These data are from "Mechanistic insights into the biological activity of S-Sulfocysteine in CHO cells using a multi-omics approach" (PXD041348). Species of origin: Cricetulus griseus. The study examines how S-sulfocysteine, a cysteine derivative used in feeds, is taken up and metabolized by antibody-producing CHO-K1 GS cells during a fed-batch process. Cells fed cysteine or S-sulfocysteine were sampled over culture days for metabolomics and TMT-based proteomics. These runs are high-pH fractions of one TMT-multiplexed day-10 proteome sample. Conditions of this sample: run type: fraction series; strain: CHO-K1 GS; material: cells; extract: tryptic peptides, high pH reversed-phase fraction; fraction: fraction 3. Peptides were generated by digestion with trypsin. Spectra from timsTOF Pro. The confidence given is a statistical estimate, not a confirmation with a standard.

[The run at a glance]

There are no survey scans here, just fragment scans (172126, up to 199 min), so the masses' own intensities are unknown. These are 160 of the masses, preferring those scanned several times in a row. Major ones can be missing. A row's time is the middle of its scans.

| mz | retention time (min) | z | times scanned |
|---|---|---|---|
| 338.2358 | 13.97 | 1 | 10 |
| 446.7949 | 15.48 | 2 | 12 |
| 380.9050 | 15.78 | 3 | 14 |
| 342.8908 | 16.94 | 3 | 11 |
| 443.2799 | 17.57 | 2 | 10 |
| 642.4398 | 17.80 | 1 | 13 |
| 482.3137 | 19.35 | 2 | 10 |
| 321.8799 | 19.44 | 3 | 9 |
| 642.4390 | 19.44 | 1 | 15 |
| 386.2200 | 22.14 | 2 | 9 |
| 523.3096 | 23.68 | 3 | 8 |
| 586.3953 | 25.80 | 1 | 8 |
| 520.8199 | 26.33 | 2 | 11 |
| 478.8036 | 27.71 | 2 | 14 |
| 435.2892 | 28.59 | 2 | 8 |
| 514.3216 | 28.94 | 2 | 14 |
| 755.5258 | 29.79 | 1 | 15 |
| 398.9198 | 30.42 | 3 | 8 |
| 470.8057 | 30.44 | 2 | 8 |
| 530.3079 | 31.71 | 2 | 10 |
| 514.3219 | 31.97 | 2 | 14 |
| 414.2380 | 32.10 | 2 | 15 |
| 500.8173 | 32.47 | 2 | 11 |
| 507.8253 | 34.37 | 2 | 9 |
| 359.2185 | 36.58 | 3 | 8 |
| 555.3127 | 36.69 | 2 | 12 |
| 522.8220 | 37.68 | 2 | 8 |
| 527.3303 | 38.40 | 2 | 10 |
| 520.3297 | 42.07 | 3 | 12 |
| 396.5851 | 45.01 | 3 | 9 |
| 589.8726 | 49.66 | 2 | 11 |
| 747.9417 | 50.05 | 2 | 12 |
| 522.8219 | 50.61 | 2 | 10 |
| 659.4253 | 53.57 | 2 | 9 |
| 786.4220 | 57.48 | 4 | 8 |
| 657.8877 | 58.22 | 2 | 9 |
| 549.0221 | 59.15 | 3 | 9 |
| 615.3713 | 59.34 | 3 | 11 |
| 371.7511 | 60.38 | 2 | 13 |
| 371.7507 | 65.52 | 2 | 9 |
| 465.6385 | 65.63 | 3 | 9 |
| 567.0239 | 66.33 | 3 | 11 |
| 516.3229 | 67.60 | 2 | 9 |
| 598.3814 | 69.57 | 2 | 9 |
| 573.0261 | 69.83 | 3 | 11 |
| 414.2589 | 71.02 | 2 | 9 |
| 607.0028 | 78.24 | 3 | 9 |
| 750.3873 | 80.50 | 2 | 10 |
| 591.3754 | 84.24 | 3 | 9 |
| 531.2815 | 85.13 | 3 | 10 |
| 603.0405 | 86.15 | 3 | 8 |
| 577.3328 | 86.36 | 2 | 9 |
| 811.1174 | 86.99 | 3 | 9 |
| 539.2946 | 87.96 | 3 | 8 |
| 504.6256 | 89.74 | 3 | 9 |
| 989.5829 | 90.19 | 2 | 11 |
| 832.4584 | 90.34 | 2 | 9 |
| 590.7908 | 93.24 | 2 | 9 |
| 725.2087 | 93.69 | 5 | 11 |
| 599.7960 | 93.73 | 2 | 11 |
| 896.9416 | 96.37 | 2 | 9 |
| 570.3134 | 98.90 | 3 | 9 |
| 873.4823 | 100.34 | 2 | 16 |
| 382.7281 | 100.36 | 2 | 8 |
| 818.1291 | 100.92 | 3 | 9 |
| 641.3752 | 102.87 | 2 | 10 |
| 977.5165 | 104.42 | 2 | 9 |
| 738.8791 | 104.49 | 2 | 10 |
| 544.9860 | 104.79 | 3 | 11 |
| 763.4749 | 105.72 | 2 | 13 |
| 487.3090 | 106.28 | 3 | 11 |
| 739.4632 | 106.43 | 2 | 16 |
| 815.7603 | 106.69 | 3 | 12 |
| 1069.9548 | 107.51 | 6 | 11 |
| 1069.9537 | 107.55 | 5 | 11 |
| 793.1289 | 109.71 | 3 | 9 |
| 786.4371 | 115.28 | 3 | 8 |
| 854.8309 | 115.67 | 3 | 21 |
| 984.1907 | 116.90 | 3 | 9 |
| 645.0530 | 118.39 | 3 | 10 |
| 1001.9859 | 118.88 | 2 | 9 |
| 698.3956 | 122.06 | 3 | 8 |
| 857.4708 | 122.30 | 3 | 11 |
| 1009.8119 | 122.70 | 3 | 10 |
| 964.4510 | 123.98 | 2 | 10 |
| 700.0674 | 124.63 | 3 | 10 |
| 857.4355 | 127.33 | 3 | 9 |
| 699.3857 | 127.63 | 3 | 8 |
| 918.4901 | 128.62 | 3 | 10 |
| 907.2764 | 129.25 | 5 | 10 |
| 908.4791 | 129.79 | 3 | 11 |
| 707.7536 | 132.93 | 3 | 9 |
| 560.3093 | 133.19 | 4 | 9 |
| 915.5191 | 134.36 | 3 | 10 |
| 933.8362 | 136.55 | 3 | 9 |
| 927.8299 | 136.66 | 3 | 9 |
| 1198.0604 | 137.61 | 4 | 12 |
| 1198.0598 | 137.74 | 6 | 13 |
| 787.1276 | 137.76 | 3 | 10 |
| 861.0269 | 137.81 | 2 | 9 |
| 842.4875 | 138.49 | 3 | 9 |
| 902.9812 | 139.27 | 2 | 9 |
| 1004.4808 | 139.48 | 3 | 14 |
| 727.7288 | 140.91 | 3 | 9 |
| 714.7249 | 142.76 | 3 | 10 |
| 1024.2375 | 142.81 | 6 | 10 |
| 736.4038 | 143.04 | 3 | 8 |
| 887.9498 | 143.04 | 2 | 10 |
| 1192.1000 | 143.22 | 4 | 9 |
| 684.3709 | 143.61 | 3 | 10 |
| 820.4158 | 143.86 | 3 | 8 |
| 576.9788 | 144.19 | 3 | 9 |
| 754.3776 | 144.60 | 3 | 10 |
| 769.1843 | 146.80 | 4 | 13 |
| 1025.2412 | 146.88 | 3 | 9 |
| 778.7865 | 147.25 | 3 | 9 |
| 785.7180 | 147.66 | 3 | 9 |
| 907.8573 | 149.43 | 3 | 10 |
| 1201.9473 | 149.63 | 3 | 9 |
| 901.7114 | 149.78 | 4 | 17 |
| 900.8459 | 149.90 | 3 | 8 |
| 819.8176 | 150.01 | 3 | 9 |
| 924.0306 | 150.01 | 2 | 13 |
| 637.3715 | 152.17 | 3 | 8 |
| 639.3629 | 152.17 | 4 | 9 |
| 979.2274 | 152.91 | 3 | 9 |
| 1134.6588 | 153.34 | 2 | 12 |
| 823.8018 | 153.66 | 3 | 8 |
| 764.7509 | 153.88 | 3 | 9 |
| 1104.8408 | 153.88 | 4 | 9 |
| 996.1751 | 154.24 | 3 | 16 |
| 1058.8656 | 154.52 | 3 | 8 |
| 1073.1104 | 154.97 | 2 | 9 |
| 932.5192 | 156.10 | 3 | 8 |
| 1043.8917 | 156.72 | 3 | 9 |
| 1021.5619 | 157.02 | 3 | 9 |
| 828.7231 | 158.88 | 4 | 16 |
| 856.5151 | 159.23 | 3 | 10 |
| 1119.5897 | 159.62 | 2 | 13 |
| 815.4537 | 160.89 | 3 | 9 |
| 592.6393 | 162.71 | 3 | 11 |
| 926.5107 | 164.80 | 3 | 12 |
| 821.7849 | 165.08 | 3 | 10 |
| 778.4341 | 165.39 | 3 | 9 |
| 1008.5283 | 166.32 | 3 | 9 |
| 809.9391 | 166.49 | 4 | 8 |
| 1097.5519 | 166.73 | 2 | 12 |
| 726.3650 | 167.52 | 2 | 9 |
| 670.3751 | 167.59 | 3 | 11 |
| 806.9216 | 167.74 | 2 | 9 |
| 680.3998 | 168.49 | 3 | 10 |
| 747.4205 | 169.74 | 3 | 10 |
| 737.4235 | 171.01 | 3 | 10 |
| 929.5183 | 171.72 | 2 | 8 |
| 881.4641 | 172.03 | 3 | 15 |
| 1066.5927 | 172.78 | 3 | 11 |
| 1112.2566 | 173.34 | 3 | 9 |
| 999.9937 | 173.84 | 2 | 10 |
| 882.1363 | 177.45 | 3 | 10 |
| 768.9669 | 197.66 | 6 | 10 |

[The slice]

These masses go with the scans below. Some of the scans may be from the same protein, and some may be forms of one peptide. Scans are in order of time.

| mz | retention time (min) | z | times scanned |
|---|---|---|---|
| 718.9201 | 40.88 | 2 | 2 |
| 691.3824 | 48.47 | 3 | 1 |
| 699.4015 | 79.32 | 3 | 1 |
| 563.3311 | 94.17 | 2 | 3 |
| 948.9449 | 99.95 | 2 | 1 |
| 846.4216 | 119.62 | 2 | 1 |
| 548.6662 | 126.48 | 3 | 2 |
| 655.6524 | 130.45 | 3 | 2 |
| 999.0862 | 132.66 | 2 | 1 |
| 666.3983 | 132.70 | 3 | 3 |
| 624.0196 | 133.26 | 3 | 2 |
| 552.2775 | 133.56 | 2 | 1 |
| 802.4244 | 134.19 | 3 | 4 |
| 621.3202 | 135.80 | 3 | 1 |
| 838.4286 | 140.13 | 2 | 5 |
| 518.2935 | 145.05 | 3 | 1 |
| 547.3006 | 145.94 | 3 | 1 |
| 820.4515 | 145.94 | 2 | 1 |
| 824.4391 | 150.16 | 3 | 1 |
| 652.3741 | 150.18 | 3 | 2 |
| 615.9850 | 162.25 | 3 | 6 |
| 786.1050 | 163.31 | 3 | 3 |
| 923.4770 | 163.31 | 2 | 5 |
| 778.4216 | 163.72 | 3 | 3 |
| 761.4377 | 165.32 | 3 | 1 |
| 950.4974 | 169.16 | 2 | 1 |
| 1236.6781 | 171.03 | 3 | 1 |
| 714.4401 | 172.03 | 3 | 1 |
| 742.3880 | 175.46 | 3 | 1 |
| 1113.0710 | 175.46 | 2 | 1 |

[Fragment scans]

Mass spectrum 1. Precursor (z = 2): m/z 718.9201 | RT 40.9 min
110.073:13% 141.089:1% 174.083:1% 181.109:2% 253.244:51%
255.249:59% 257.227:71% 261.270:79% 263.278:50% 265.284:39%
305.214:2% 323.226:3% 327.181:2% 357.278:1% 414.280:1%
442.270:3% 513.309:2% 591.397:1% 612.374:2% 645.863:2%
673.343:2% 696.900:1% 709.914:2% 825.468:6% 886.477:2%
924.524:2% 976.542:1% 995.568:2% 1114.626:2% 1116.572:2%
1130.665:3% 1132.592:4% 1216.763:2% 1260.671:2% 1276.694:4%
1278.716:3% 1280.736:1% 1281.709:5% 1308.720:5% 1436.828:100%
Fragment ions: 825.468 y5; 924.524 y6; 995.568 y7; 442.270 b1; 513.309 b2; 612.374 b3; 414.280 a1; 709.914 precursor-H2O(2+); 1436.828 precursor; 110.073 H immonium; 305.214 cleaved tag
Leading candidate: [+304.2071]-HAVSEGTK[+304.2071], 90%

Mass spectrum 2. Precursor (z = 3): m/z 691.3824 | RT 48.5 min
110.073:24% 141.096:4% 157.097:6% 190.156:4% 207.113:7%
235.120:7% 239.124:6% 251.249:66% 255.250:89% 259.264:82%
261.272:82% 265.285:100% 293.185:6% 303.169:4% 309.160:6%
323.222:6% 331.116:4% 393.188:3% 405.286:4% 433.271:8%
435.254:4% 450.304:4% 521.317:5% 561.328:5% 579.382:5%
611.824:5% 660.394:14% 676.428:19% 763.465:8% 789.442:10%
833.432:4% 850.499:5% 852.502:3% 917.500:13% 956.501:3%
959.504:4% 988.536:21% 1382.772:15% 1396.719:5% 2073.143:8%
Fragment ions: 579.382 y3; 676.428 y4; 763.465 y5; 850.499 y6; 433.271 b1; 561.328 b2; 660.394 b3; 789.442 b4; 917.500 b5; 988.536 b6; 611.824 b8(2+); 1396.719 b10; 405.286 a1; 393.188 internal APHS; 110.073 H immonium
Leading candidate: [+304.2071]-QQVEQAPHSSPGAK[+304.2071], 99%

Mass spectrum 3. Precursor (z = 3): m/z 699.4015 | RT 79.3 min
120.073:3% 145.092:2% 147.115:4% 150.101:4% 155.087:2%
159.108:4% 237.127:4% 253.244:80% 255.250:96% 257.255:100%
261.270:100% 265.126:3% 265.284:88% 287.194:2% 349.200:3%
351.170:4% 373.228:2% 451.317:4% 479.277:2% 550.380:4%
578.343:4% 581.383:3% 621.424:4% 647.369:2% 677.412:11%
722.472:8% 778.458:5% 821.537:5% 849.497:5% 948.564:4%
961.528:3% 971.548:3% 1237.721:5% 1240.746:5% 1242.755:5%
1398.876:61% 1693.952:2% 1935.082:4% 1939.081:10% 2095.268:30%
Fragment ions: 647.369 b3; 961.528 b12(2+)
Leading candidate: [+304.2071]-VDQISSDQQALK[+304.2071]R, 55%

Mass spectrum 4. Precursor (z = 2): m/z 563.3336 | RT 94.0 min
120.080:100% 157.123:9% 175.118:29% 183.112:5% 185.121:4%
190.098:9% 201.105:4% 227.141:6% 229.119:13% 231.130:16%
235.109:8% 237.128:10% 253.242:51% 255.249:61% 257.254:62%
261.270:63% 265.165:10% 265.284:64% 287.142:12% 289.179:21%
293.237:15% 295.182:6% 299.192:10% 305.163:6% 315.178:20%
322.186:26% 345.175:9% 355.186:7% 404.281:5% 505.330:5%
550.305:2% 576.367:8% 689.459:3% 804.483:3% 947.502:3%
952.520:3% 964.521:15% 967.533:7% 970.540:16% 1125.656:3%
Fragment ions: 175.118 y1; 322.186 y2; 550.305 y4; 404.281 b1; 505.330 b2; 576.367 b3; 689.459 b4; 804.483 b5; 305.163 y2-NH3; 1125.656 precursor; 120.080 F immonium
Leading candidate: [+304.2071]-VTAIDFR, 99%

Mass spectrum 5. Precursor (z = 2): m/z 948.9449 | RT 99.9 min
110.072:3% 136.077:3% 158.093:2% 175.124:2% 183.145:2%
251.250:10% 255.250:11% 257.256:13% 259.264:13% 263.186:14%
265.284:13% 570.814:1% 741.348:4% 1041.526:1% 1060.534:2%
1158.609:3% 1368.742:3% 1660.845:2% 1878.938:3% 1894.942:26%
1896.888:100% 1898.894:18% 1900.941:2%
Fragment ions: 158.093 y1-NH3; 1896.888 precursor; 136.077 Y immonium
Leading candidate: [+304.2071]-AGQTTYSGVMDC[+57.0215]FR, 60%

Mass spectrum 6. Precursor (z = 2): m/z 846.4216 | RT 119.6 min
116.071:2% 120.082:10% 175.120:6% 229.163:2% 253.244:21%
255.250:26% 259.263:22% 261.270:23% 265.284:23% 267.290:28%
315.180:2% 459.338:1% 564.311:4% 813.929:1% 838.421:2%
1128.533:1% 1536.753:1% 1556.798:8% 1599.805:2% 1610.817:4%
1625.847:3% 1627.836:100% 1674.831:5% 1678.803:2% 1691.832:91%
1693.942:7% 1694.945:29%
Fragment ions: 175.120 y1; 564.311 y4; 1128.533 b7; 1691.832 precursor; 120.082 F immonium
Leading candidate: [+304.2071]-M[+15.9949]NSFVNDIFER, 60%

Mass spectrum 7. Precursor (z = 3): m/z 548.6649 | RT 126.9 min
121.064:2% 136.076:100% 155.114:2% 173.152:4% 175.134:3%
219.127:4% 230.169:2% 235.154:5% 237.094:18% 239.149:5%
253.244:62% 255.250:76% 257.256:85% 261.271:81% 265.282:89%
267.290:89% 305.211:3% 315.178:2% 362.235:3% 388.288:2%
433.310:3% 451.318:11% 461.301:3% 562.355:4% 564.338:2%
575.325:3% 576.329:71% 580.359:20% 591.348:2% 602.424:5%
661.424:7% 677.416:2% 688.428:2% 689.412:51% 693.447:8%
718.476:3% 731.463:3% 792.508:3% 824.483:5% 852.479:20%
Fragment ions: 451.318 y1; 580.359 y2; 693.447 y3; 792.508 y4; 362.235 b1; 461.301 b2; 576.329 b3; 689.412 b4; 852.479 b5; 562.355 y2-H2O; 433.310 a2; 824.483 a5; 136.076 Y immonium; 305.211 cleaved tag
Leading candidate: [+304.2071]-GVDLYVLEK[+304.2071], 99%

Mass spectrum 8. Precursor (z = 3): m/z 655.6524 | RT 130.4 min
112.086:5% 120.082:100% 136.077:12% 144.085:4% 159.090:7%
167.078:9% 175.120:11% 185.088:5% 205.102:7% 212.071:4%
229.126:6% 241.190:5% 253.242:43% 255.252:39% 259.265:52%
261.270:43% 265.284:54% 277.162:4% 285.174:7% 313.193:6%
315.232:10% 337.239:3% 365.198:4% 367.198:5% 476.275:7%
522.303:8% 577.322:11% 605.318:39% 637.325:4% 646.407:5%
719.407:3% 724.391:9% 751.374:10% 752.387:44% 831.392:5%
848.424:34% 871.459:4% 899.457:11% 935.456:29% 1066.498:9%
Fragment ions: 175.120 y1; 522.303 y4; 637.325 y5; 751.374 y6; 848.424 y7; 935.456 y8; 1066.498 y9; 476.275 b2; 605.318 b3; 752.387 b4; 899.457 b5; 831.392 y7-NH3; 577.322 a3; 724.391 a4; 871.459 a5; 112.086 R-NH3 immonium; 120.082 F immonium
Leading candidate: [+304.2071]-NGEFFMSPNDFVTR, 99%

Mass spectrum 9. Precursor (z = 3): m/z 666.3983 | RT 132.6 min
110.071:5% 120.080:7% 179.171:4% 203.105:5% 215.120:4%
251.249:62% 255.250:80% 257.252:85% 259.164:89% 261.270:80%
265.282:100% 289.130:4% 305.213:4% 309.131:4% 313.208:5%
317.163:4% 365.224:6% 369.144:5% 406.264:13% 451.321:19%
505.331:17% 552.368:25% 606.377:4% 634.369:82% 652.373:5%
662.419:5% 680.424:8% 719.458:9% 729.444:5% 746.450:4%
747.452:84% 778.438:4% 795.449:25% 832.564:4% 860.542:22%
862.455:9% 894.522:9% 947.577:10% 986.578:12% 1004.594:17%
Fragment ions: 451.321 y1; 552.368 y2; 680.424 y3; 795.449 y4; 894.522 y5; 406.264 b1; 505.331 b2; 634.369 b3; 747.452 b4; 860.542 b5; 947.577 b6; 1004.594 b7; 662.419 y3-H2O; 778.438 y4-NH3; 729.444 b4-H2O; 986.578 b7-H2O; 606.377 a3; 719.458 a4; 305.213 cleaved tag
Leading candidate: [+304.2071]-TVELLSGVVDQTK[+304.2071], 99%

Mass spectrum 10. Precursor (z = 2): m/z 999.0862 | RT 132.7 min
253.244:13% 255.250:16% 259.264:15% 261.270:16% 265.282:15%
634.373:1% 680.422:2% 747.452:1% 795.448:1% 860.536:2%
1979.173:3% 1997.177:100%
The same neutral mass as scan 9, at another charge and at about the same time. Recurring here: scan 9's b3, b4, b5, y3 and y4.
Fragment ions: 680.422 y3; 795.448 y4; 634.373 b3; 747.452 b4; 860.536 b5; 1997.177 precursor
Leading candidate: [+304.2071]-TVELLSGVVDQTK[+304.2071], 90%

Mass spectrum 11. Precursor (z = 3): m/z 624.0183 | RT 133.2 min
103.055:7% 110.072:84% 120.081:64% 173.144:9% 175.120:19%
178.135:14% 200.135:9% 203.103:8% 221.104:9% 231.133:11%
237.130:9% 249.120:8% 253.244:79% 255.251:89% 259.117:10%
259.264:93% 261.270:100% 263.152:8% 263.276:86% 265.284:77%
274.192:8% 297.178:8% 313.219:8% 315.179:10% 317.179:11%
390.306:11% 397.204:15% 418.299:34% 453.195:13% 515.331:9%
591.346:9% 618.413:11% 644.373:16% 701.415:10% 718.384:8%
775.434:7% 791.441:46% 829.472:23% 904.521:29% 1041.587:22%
Fragment ions: 175.120 y1; 515.331 y4; 644.373 y5; 791.441 y6; 904.521 y7; 1041.587 y8; 418.299 b1; 701.415 b4; 829.472 b5; 390.306 a1; 110.072 H immonium; 120.081 F immonium
Leading candidate: [+304.2071]-IPEGQHLFENLLR, 99%

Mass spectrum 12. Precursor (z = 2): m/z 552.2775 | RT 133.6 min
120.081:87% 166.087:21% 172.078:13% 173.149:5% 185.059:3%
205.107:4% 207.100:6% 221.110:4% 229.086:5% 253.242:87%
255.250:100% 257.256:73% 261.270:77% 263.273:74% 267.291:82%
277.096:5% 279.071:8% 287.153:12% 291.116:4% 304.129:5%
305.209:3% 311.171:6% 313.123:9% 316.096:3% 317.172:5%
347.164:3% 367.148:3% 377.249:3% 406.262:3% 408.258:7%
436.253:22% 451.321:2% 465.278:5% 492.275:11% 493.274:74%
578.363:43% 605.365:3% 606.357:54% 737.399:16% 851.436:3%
Fragment ions: 166.087 y1; 436.253 b1; 493.274 b2; 606.357 b3; 737.399 b4; 851.436 b5; 408.258 a1; 465.278 a2; 578.363 a3; 120.081 F immonium
Leading candidate: [+304.2071]-MGIMNSF, 99%

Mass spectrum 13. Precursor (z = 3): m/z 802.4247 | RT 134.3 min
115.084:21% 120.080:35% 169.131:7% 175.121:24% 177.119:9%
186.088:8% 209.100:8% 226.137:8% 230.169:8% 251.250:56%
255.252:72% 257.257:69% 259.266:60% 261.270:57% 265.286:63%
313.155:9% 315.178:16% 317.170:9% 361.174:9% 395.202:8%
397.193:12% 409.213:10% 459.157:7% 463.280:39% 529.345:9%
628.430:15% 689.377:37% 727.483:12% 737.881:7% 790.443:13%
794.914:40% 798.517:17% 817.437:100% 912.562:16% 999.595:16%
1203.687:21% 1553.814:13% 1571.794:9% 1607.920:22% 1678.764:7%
Fragment ions: 175.121 y1; 529.345 y4; 727.483 y6; 798.517 y7; 912.562 y8; 999.595 y9; 1203.687 y11; 794.914 y14(2+); 463.280 b2; 689.377 b4; 817.437 b5; 1678.764 b13; 737.881 y13-NH3(2+); 1571.794 y14-NH3; 120.080 F immonium
Leading candidate: [+304.2071]-GTPEQPQC[+57.0215]GFSNAVVQILR, 99%

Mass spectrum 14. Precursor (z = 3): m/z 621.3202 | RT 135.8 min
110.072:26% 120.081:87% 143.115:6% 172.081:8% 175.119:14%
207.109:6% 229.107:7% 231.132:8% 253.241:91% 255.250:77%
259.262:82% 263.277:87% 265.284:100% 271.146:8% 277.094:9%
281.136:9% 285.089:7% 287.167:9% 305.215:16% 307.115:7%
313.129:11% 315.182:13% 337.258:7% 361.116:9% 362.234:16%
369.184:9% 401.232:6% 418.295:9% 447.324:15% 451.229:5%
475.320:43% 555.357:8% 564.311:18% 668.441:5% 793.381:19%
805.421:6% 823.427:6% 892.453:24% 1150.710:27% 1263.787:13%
Fragment ions: 175.119 y1; 451.229 y3; 564.311 y4; 793.381 y6; 892.453 y7; 362.234 b1; 475.320 b2; 823.427 b5; 805.421 b5-H2O; 447.324 a2; 120.081 F immonium; 305.215 cleaved tag
Leading candidate: [+304.2071]-GIM[+15.9949]NSFVNDIFER, 99%

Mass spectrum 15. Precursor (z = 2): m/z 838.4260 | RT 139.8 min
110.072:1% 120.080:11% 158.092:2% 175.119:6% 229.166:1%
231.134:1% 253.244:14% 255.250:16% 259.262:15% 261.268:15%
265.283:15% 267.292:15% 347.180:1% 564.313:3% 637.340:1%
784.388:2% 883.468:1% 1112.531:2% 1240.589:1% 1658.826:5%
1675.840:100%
Against scan 14, this peptide measures about 186.10 Da lighter. The peaks in common include scan 14's y1 and y4. Moved by the same mass: scan 14's b5 to 637.340 (b3 here).
Fragment ions: 175.119 y1; 564.313 y4; 1240.589 y10; 637.340 b3; 784.388 b4; 883.468 b5; 1112.531 b7; 158.092 y1-NH3; 1675.840 precursor; 120.080 F immonium
Leading candidate: [+304.2071]-MNSFVNDIFER, 90%

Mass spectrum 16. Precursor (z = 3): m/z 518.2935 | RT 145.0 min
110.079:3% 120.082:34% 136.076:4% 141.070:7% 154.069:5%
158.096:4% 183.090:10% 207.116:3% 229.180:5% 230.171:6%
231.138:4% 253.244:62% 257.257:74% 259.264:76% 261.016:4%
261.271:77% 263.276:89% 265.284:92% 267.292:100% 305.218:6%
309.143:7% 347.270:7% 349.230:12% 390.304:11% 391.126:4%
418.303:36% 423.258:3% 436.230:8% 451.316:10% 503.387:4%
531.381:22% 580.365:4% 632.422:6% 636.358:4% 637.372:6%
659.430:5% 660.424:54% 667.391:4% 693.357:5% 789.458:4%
Fragment ions: 436.230 y3; 636.358 y5; 693.357 y6; 418.303 b1; 531.381 b2; 660.424 b3; 789.458 b4; 390.304 a1; 503.387 a2; 632.422 a3; 120.082 F immonium
Leading candidate: [+304.2071]-LLEEAGSLFNR, 99%

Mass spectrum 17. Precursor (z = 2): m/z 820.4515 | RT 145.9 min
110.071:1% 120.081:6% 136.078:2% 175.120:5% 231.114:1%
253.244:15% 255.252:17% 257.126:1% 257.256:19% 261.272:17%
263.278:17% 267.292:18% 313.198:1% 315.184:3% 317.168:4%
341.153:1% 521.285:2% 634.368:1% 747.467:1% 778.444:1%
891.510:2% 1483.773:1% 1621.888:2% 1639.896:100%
Fragment ions: 175.120 y1; 521.285 b2; 634.368 b3; 747.467 b4; 891.510 b6; 1639.896 precursor; 120.081 F immonium
Leading candidate: [+304.2071]-TDLLGSIFGQER, 90%

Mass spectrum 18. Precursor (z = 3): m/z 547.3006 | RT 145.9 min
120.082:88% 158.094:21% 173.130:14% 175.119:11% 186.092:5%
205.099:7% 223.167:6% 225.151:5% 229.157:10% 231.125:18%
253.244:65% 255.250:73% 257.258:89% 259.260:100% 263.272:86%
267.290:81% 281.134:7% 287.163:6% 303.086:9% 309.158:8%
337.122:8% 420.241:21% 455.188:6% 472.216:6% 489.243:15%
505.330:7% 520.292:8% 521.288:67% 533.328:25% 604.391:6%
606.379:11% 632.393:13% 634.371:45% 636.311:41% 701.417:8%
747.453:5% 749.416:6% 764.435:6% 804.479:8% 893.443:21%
Same neutral mass as scan 17, at another charge and at about the same time. Shared peaks include that scan's b2, b3, b4 and y1.
Fragment ions: 175.119 y1; 489.243 y4; 636.311 y5; 893.443 y8; 521.288 b2; 634.371 b3; 747.453 b4; 804.479 b5; 158.094 y1-NH3; 472.216 y4-NH3; 606.379 a3; 120.082 F immonium
Leading candidate: [+304.2071]-TDLLGSIFGQER, 99%

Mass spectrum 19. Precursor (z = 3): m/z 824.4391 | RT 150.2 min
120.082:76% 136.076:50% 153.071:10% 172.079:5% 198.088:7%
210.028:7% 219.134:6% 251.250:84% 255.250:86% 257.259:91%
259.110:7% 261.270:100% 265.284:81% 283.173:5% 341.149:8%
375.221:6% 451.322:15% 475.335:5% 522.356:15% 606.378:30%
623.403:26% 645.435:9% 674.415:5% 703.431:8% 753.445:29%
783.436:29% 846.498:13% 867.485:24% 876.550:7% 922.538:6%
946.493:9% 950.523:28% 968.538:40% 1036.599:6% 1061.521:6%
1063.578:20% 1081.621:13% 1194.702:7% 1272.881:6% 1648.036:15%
Fragment ions: 451.322 y1; 522.356 y2; 623.403 y3; 783.436 y4; 946.493 y5; 1061.521 y6; 606.378 b3; 753.445 b4; 867.485 b5; 968.538 b6; 1081.621 b7; 1194.702 b8; 950.523 b6-H2O; 120.082 F immonium; 136.076 Y immonium
Leading candidate: [+304.2071]-STLFNTLLESDYC[+57.0215]TAK[+304.2071], 99%

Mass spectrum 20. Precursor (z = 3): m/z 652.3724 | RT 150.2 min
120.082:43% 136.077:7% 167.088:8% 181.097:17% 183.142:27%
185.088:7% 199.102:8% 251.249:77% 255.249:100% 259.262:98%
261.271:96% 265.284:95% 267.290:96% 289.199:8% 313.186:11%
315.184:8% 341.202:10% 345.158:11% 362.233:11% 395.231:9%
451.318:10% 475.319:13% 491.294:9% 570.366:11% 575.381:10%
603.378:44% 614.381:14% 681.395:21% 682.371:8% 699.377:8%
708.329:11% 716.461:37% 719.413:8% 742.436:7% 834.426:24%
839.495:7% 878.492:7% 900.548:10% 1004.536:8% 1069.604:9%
Fragment ions: 451.318 y1; 341.202 y3(2+); 708.329 b3
Leading candidate: [+304.2071]-ENC[+57.0215]ILNLLTEK[+304.2071], 45% / [+304.2071]-GLPGERGRTGPAGAAGAR, 5%

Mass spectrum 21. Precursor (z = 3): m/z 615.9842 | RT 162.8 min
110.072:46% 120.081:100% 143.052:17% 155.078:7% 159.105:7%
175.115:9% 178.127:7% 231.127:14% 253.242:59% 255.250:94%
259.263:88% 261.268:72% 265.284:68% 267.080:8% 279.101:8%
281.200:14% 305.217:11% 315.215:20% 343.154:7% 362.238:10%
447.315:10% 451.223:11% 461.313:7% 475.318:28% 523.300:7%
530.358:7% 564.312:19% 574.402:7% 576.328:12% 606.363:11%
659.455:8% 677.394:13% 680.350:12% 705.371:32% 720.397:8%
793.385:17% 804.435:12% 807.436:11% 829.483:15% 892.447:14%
Relative to scan 14, the neutral mass is about 16.01 Da lighter. Recurring here: that scan's b1, b2, y3, y4, y6 and y7. Shifted by that mass: that scan's b5 to 807.436.
Fragment ions: 451.223 y3; 564.312 y4; 793.385 y6; 892.447 y7; 362.238 b1; 475.318 b2; 606.363 b3; 720.397 b4; 807.436 b5; 120.081 F immonium
Leading candidate: [+304.2071]-GIMNSFVNDIFER, 99%

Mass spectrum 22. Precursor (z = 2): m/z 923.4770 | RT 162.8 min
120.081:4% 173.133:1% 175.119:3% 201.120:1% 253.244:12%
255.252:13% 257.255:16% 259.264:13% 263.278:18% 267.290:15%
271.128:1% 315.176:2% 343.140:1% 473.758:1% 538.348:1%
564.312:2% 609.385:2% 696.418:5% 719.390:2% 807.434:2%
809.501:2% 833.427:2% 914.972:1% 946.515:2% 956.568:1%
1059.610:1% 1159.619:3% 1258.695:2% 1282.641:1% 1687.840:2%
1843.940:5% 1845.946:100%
Relative to scan 14, the neutral mass is about 16.00 Da lighter. Shared peaks include that scan's y1 and y4. Shifted by that mass: scan 14's b5 to 807.434.
Fragment ions: 175.119 y1; 564.312 y4; 807.434 b5; 1282.641 b9; 914.972 precursor-NH3(2+); 1845.946 precursor; 120.081 F immonium
Leading candidate: [+304.2071]-GIMNSFVNDIFER, 90%

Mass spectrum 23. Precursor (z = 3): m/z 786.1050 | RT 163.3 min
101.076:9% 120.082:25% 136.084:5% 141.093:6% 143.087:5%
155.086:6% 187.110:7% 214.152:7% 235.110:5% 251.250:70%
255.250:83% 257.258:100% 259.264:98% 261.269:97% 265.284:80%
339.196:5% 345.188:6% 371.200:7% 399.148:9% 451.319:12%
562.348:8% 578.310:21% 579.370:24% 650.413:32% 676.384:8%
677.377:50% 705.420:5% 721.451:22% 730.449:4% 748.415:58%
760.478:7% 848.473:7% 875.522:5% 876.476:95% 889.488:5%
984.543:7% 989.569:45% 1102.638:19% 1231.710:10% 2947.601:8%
Fragment ions: 451.319 y1; 579.370 y2; 650.413 y3; 721.451 y4; 578.310 b3; 677.377 b4; 748.415 b5; 876.476 b6; 989.569 b7; 1102.638 b8; 562.348 y2-NH3; 848.473 a6; 120.082 F immonium
Leading candidate: [+304.2071]-GSEVAQLLEAADFAAQK[+304.2071], 99%

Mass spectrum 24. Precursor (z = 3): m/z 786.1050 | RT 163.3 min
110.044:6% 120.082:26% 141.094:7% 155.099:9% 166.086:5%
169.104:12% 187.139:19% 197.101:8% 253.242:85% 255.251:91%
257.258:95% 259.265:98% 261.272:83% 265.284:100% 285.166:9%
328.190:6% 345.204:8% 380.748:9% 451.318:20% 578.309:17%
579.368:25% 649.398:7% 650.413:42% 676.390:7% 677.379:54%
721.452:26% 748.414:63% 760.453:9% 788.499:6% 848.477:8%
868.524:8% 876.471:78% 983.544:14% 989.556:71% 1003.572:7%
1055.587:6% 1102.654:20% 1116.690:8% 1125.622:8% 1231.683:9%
The same precursor as scan 23 and at about the same time. The peaks in common include that scan's b3, b4, b5, b6, b7, y1, y3 and y4.
Fragment ions: 451.318 y1; 650.413 y3; 721.452 y4; 868.524 y5; 983.544 y6; 1125.622 y8; 578.309 b3; 677.379 b4; 748.414 b5; 876.471 b6; 989.556 b7; 1231.683 b9; 848.477 a6; 120.082 F immonium
Leading candidate: [+304.2071]-GSEVAQLLEAADFAAQK[+304.2071], 99%

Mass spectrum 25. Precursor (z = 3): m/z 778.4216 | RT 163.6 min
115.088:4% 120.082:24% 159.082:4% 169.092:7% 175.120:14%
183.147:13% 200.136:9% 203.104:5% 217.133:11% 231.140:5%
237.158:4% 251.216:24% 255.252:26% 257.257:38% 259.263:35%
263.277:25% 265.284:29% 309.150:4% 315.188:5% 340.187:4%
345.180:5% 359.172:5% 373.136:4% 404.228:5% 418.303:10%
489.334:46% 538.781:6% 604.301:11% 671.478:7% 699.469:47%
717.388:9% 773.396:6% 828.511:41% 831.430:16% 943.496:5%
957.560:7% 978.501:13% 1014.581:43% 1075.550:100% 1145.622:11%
Fragment ions: 175.120 y1; 404.228 y3; 604.301 y5; 717.388 y6; 831.430 y7; 978.501 y8; 1075.550 y9; 418.303 b1; 489.334 b2; 699.469 b4; 828.511 b5; 957.560 b6; 1014.581 b7; 1145.622 b8; 671.478 a4; 340.187 internal PLE; 359.172 internal PFN; 120.082 F immonium
Leading candidate: [+304.2071]-IAPLEEGMLPFNLAETQR, 99%

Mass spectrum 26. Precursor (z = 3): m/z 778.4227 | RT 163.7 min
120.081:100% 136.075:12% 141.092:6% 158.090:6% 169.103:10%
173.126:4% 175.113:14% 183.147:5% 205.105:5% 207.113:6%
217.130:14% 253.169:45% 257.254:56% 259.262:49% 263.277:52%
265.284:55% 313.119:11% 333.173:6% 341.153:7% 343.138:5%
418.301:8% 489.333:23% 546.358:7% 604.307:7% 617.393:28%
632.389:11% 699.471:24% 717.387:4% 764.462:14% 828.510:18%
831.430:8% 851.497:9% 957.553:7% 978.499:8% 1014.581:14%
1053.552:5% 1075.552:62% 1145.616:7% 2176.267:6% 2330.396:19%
Same precursor as scan 25 and at about the same time. Recurring here: that scan's b6, b7, b8, y5, y6, y7, y8 and y9.
Fragment ions: 604.307 y5; 717.387 y6; 831.430 y7; 978.499 y8; 1075.552 y9; 418.301 b1; 489.333 b2; 699.471 b4; 828.510 b5; 957.553 b6; 1014.581 b7; 1145.616 b8; 158.090 y1-NH3; 120.081 F immonium
Leading candidate: [+304.2071]-IAPLEEGMLPFNLAETQR, 99%
Likely co-fragmented peptide: [+304.2071]-LAGAFSSDTSFF [z=2] - 546.358 b3; 617.393 b4; 764.462 b5; 851.497 b6; 1053.552 b8

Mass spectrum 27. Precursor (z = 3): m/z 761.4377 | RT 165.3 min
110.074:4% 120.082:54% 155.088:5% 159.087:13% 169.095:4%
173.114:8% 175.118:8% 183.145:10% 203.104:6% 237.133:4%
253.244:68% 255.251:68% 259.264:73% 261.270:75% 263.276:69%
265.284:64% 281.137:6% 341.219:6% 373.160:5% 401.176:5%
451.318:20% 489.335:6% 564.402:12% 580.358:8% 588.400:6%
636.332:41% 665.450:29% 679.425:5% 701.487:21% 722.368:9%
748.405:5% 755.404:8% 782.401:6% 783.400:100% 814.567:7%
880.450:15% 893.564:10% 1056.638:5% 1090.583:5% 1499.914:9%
Fragment ions: 451.318 y1; 564.402 y2; 665.450 y3; 893.564 y5; 636.332 b3; 783.400 b4; 880.450 b5; 1090.583 b7; 755.404 a4; 120.082 F immonium
Leading candidate: [+304.2071]-MAEFPPLVAEDITLK[+304.2071], 99%

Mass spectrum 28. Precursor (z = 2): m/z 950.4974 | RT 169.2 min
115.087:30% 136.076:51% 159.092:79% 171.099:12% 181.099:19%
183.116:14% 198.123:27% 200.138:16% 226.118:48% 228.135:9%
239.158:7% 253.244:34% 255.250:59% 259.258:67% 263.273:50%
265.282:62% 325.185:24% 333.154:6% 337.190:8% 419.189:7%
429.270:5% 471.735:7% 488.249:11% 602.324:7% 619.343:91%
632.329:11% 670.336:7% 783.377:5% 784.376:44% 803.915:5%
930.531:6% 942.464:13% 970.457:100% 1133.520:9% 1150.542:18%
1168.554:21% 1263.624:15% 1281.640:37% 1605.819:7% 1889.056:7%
Fragment ions: 619.343 y5; 930.531 y8; 670.336 b3; 784.376 b4; 970.457 b5; 1168.554 b7; 1281.640 b8; 1605.819 b11; 1150.542 b7-H2O; 1263.624 b8-H2O; 942.464 a5; 198.123 internal PQ-CO; 200.138 internal QV-CO; 226.118 internal PQ; 228.135 internal QV; 325.185 internal PQV; 488.249 internal PQVY; 136.076 Y immonium; 159.092 W immonium
Leading candidate: [+304.2071]-DYSNWPTIPQVYL, 99%

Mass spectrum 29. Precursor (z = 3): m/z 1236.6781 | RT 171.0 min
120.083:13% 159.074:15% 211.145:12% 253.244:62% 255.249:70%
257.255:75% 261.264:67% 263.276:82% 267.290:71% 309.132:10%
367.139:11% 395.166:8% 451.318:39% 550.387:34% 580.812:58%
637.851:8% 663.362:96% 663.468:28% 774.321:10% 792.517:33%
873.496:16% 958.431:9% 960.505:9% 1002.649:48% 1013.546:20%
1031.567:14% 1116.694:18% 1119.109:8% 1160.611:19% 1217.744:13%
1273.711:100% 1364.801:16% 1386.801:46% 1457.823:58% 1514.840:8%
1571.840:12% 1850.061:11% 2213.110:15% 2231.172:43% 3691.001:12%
Fragment ions: 451.318 y1; 550.387 y2; 663.468 y3; 792.517 y4; 1002.649 y6; 1116.694 y7; 1217.744 y8; 1364.801 y9; 663.362 b4; 873.496 b6; 1031.567 b8; 1160.611 b9; 1273.711 b10; 1386.801 b11; 1457.823 b12; 1514.840 b13; 1571.840 b14; 1013.546 b8-H2O; 2213.110 b21-H2O; 211.145 internal PL; 120.083 F immonium
Leading candidate: [+304.2071]-DGSVPLSAEILAGGC[+57.0215]AGGSQVIFTNPLEIVK[+304.2071], 99%

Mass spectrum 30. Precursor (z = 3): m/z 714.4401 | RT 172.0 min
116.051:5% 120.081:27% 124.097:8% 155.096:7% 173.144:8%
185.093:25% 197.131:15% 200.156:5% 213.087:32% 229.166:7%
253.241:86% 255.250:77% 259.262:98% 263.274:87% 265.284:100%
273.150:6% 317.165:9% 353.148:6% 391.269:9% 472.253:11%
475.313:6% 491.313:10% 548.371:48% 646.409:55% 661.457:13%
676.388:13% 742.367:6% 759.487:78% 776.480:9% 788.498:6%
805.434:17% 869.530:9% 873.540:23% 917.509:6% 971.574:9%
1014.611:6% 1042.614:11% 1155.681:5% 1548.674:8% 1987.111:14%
Fragment ions: 548.371 y2; 661.457 y3; 776.480 y4; 873.540 y5; 646.409 b3; 759.487 b4; 971.574 b6; 1042.614 b7; 1155.681 b8; 1014.611 a7
Leading candidate: [+304.2071]-LLDLPDALLPDLPK[+304.2071], 99%

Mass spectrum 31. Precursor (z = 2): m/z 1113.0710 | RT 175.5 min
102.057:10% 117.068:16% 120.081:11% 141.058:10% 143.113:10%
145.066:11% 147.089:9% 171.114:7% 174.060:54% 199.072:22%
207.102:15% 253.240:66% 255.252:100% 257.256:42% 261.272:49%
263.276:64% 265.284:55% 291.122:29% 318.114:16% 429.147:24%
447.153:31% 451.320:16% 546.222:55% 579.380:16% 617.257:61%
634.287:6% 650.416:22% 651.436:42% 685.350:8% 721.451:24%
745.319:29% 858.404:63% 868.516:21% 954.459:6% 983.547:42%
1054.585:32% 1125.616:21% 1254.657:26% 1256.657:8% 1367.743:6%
Against scan 23, this peptide measures about 131.17 Da lighter. Shared peaks include that scan's y1, y2, y3 and y4. Shifted by that mass: scan 23's b3 to 447.153 (b4 here), b4 to 546.222 (b5 here), b5 to 617.257 (b6 here), b6 to 745.319 (b7 here), b7 to 858.404 (b8 here).
Fragment ions: 451.320 y1; 579.380 y2; 650.416 y3; 721.451 y4; 868.516 y5; 983.547 y6; 1054.585 y7; 1125.616 y8; 1254.657 y9; 1367.743 y10; 174.060 b1; 318.114 b3; 447.153 b4; 546.222 b5; 617.257 b6; 745.319 b7; 858.404 b8; 429.147 b4-H2O; 954.459 b9-NH3; 171.114 internal VA; 120.081 F immonium
Leading candidate: [+42.0106]-MGSEVAQLLEAADFAAQK[+304.2071], 99%

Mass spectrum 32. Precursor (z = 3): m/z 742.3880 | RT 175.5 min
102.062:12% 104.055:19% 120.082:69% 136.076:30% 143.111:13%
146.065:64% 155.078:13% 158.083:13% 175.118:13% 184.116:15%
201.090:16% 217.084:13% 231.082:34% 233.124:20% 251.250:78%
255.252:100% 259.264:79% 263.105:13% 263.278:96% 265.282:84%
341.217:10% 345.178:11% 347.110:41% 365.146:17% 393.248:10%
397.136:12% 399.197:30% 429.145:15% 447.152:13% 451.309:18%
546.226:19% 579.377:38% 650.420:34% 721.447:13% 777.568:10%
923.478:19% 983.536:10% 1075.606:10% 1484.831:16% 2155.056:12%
Same neutral mass as scan 31, in a different charge state and at about the same time. Recurring here: that scan's b4, b5, y2, y3, y4 and y6.
Fragment ions: 579.377 y2; 650.420 y3; 721.447 y4; 983.536 y6; 231.082 b2; 447.152 b4; 546.226 b5; 429.145 b4-H2O; 146.065 a1; 104.055 M immonium; 120.082 F immonium
Leading candidate: [+42.0106]-MGSEVAQLLEAADFAAQK[+304.2071], 90%

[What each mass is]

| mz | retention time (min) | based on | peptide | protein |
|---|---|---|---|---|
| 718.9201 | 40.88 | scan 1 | [+304.2071]-HAVSEGTK[+304.2071] | Histone H4 (G3HPV7) |
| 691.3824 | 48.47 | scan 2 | [+304.2071]-QQVEQAPHSSPGAK[+304.2071] | Hddc3 |
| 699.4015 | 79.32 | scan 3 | [+304.2071]-VDQISSDQQALK[+304.2071]R (uncertain) | Syne3, if the peptide is right |
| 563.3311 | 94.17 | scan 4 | [+304.2071]-VTAIDFR | Slc25a13 |
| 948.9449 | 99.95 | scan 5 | [+304.2071]-AGQTTYSGVMDC[+57.0215]FR (uncertain) | Slc25a13, if the peptide is right |
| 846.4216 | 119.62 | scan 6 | [+304.2071]-M[+15.9949]NSFVNDIFER (uncertain) | Histone H4 (G3HPV7), if the peptide is right |
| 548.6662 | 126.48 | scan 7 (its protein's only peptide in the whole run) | [+304.2071]-GVDLYVLEK[+304.2071] | Tp53rk (rests on one peptide) |
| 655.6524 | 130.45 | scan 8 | [+304.2071]-NGEFFMSPNDFVTR | Slc25a13 |
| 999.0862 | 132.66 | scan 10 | [+304.2071]-TVELLSGVVDQTK[+304.2071] | Slc25a13 |
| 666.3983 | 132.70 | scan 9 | [+304.2071]-TVELLSGVVDQTK[+304.2071] | Slc25a13 |
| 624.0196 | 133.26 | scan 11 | [+304.2071]-IPEGQHLFENLLR | Syne3 |
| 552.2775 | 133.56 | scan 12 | [+304.2071]-MGIMNSF | Histone H4 (G3HPV7) |
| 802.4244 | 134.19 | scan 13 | [+304.2071]-GTPEQPQC[+57.0215]GFSNAVVQILR | Glutaredoxin-related protein 5, mitochondrial (A0A8C2LCL4) |
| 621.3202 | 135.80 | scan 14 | [+304.2071]-GIM[+15.9949]NSFVNDIFER | Histone H4 (G3HPV7) |
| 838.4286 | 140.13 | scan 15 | [+304.2071]-MNSFVNDIFER | Histone H4 (G3HPV7) |
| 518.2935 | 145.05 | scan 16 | [+304.2071]-LLEEAGSLFNR | Syne3 |
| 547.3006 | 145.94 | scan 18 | [+304.2071]-TDLLGSIFGQER | Syne3 |
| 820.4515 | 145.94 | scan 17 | [+304.2071]-TDLLGSIFGQER | Syne3 |
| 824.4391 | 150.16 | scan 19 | [+304.2071]-STLFNTLLESDYC[+57.0215]TAK[+304.2071] | Nitric oxide associated 1 (A0A8C2MNI6) |
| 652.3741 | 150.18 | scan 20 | [+304.2071]-ENC[+57.0215]ILNLLTEK[+304.2071] (only a guess) | Nitric oxide associated 1 (A0A8C2MNI6), if the peptide is right |
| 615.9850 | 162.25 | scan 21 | [+304.2071]-GIMNSFVNDIFER | Histone H4 (G3HPV7) |
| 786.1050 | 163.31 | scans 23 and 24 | [+304.2071]-GSEVAQLLEAADFAAQK[+304.2071] | Hddc3 |
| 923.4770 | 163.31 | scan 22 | [+304.2071]-GIMNSFVNDIFER | Histone H4 (G3HPV7) |
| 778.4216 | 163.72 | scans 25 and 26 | [+304.2071]-IAPLEEGMLPFNLAETQR | Slc25a13 |
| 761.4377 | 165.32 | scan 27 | [+304.2071]-MAEFPPLVAEDITLK[+304.2071] | Nitric oxide associated 1 (A0A8C2MNI6) |
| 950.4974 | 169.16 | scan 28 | [+304.2071]-DYSNWPTIPQVYL | Glutaredoxin-related protein 5, mitochondrial (A0A8C2LCL4) |
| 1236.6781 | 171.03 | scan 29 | [+304.2071]-DGSVPLSAEILAGGC[+57.0215]AGGSQVIFTNPLEIVK[+304.2071] | Slc25a13 |
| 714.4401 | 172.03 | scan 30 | [+304.2071]-LLDLPDALLPDLPK[+304.2071] | Nitric oxide associated 1 (A0A8C2MNI6) |
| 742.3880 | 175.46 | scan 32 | [+42.0106]-MGSEVAQLLEAADFAAQK[+304.2071] | Hddc3 |
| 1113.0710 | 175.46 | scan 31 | [+42.0106]-MGSEVAQLLEAADFAAQK[+304.2071] | Hddc3 |

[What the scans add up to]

- Scans 1, 12, 14, 15, 21 and 22: 4 peptides of Histone H4 (I79_012828, G3HPV7). These scans cover residues 1-14 and 51-58 of its 199 residues. Scan 6 may belong here too.
- Scans 2, 23, 24, 31 and 32: 3 peptides of Guanosine-3',5'-bis(diphosphate) 3'-pyrophosphohydrolase MESH1 (Hddc3, G3IG19). These scans cover residues 1-18 and 103-116 of its 179 residues.
- Scans 4, 8, 9, 10, 25, 26 and 29: 5 peptides of Electrogenic aspartate/glutamate antiporter SLC25A13, mitochondrial (Slc25a13, A0A9J7F2J3). These scans cover residues 30-43, 57-69, 178-184, 293-310 and 424-454 of its 676 residues. Scan 5 may belong here too.
- Scans 11, 16, 17 and 18: 3 peptides of Nesprin-3 (Syne3, G3HZ73). These scans cover residues 173-183, 502-513 and 850-862 of its 975 residues. Scan 3 may belong here too.
- Scans 13 and 28: 2 peptides of Glutaredoxin-related protein 5, mitochondrial (A0A8C2LCL4). These scans cover residues 61-79 and 103-115 of its 157 residues.
- Scans 19, 27 and 30: 3 peptides of Nitric oxide associated 1 (A0A8C2MNI6). These scans cover residues 221-234, 351-366 and 596-610 of its 693 residues. Scan 20 may belong here too.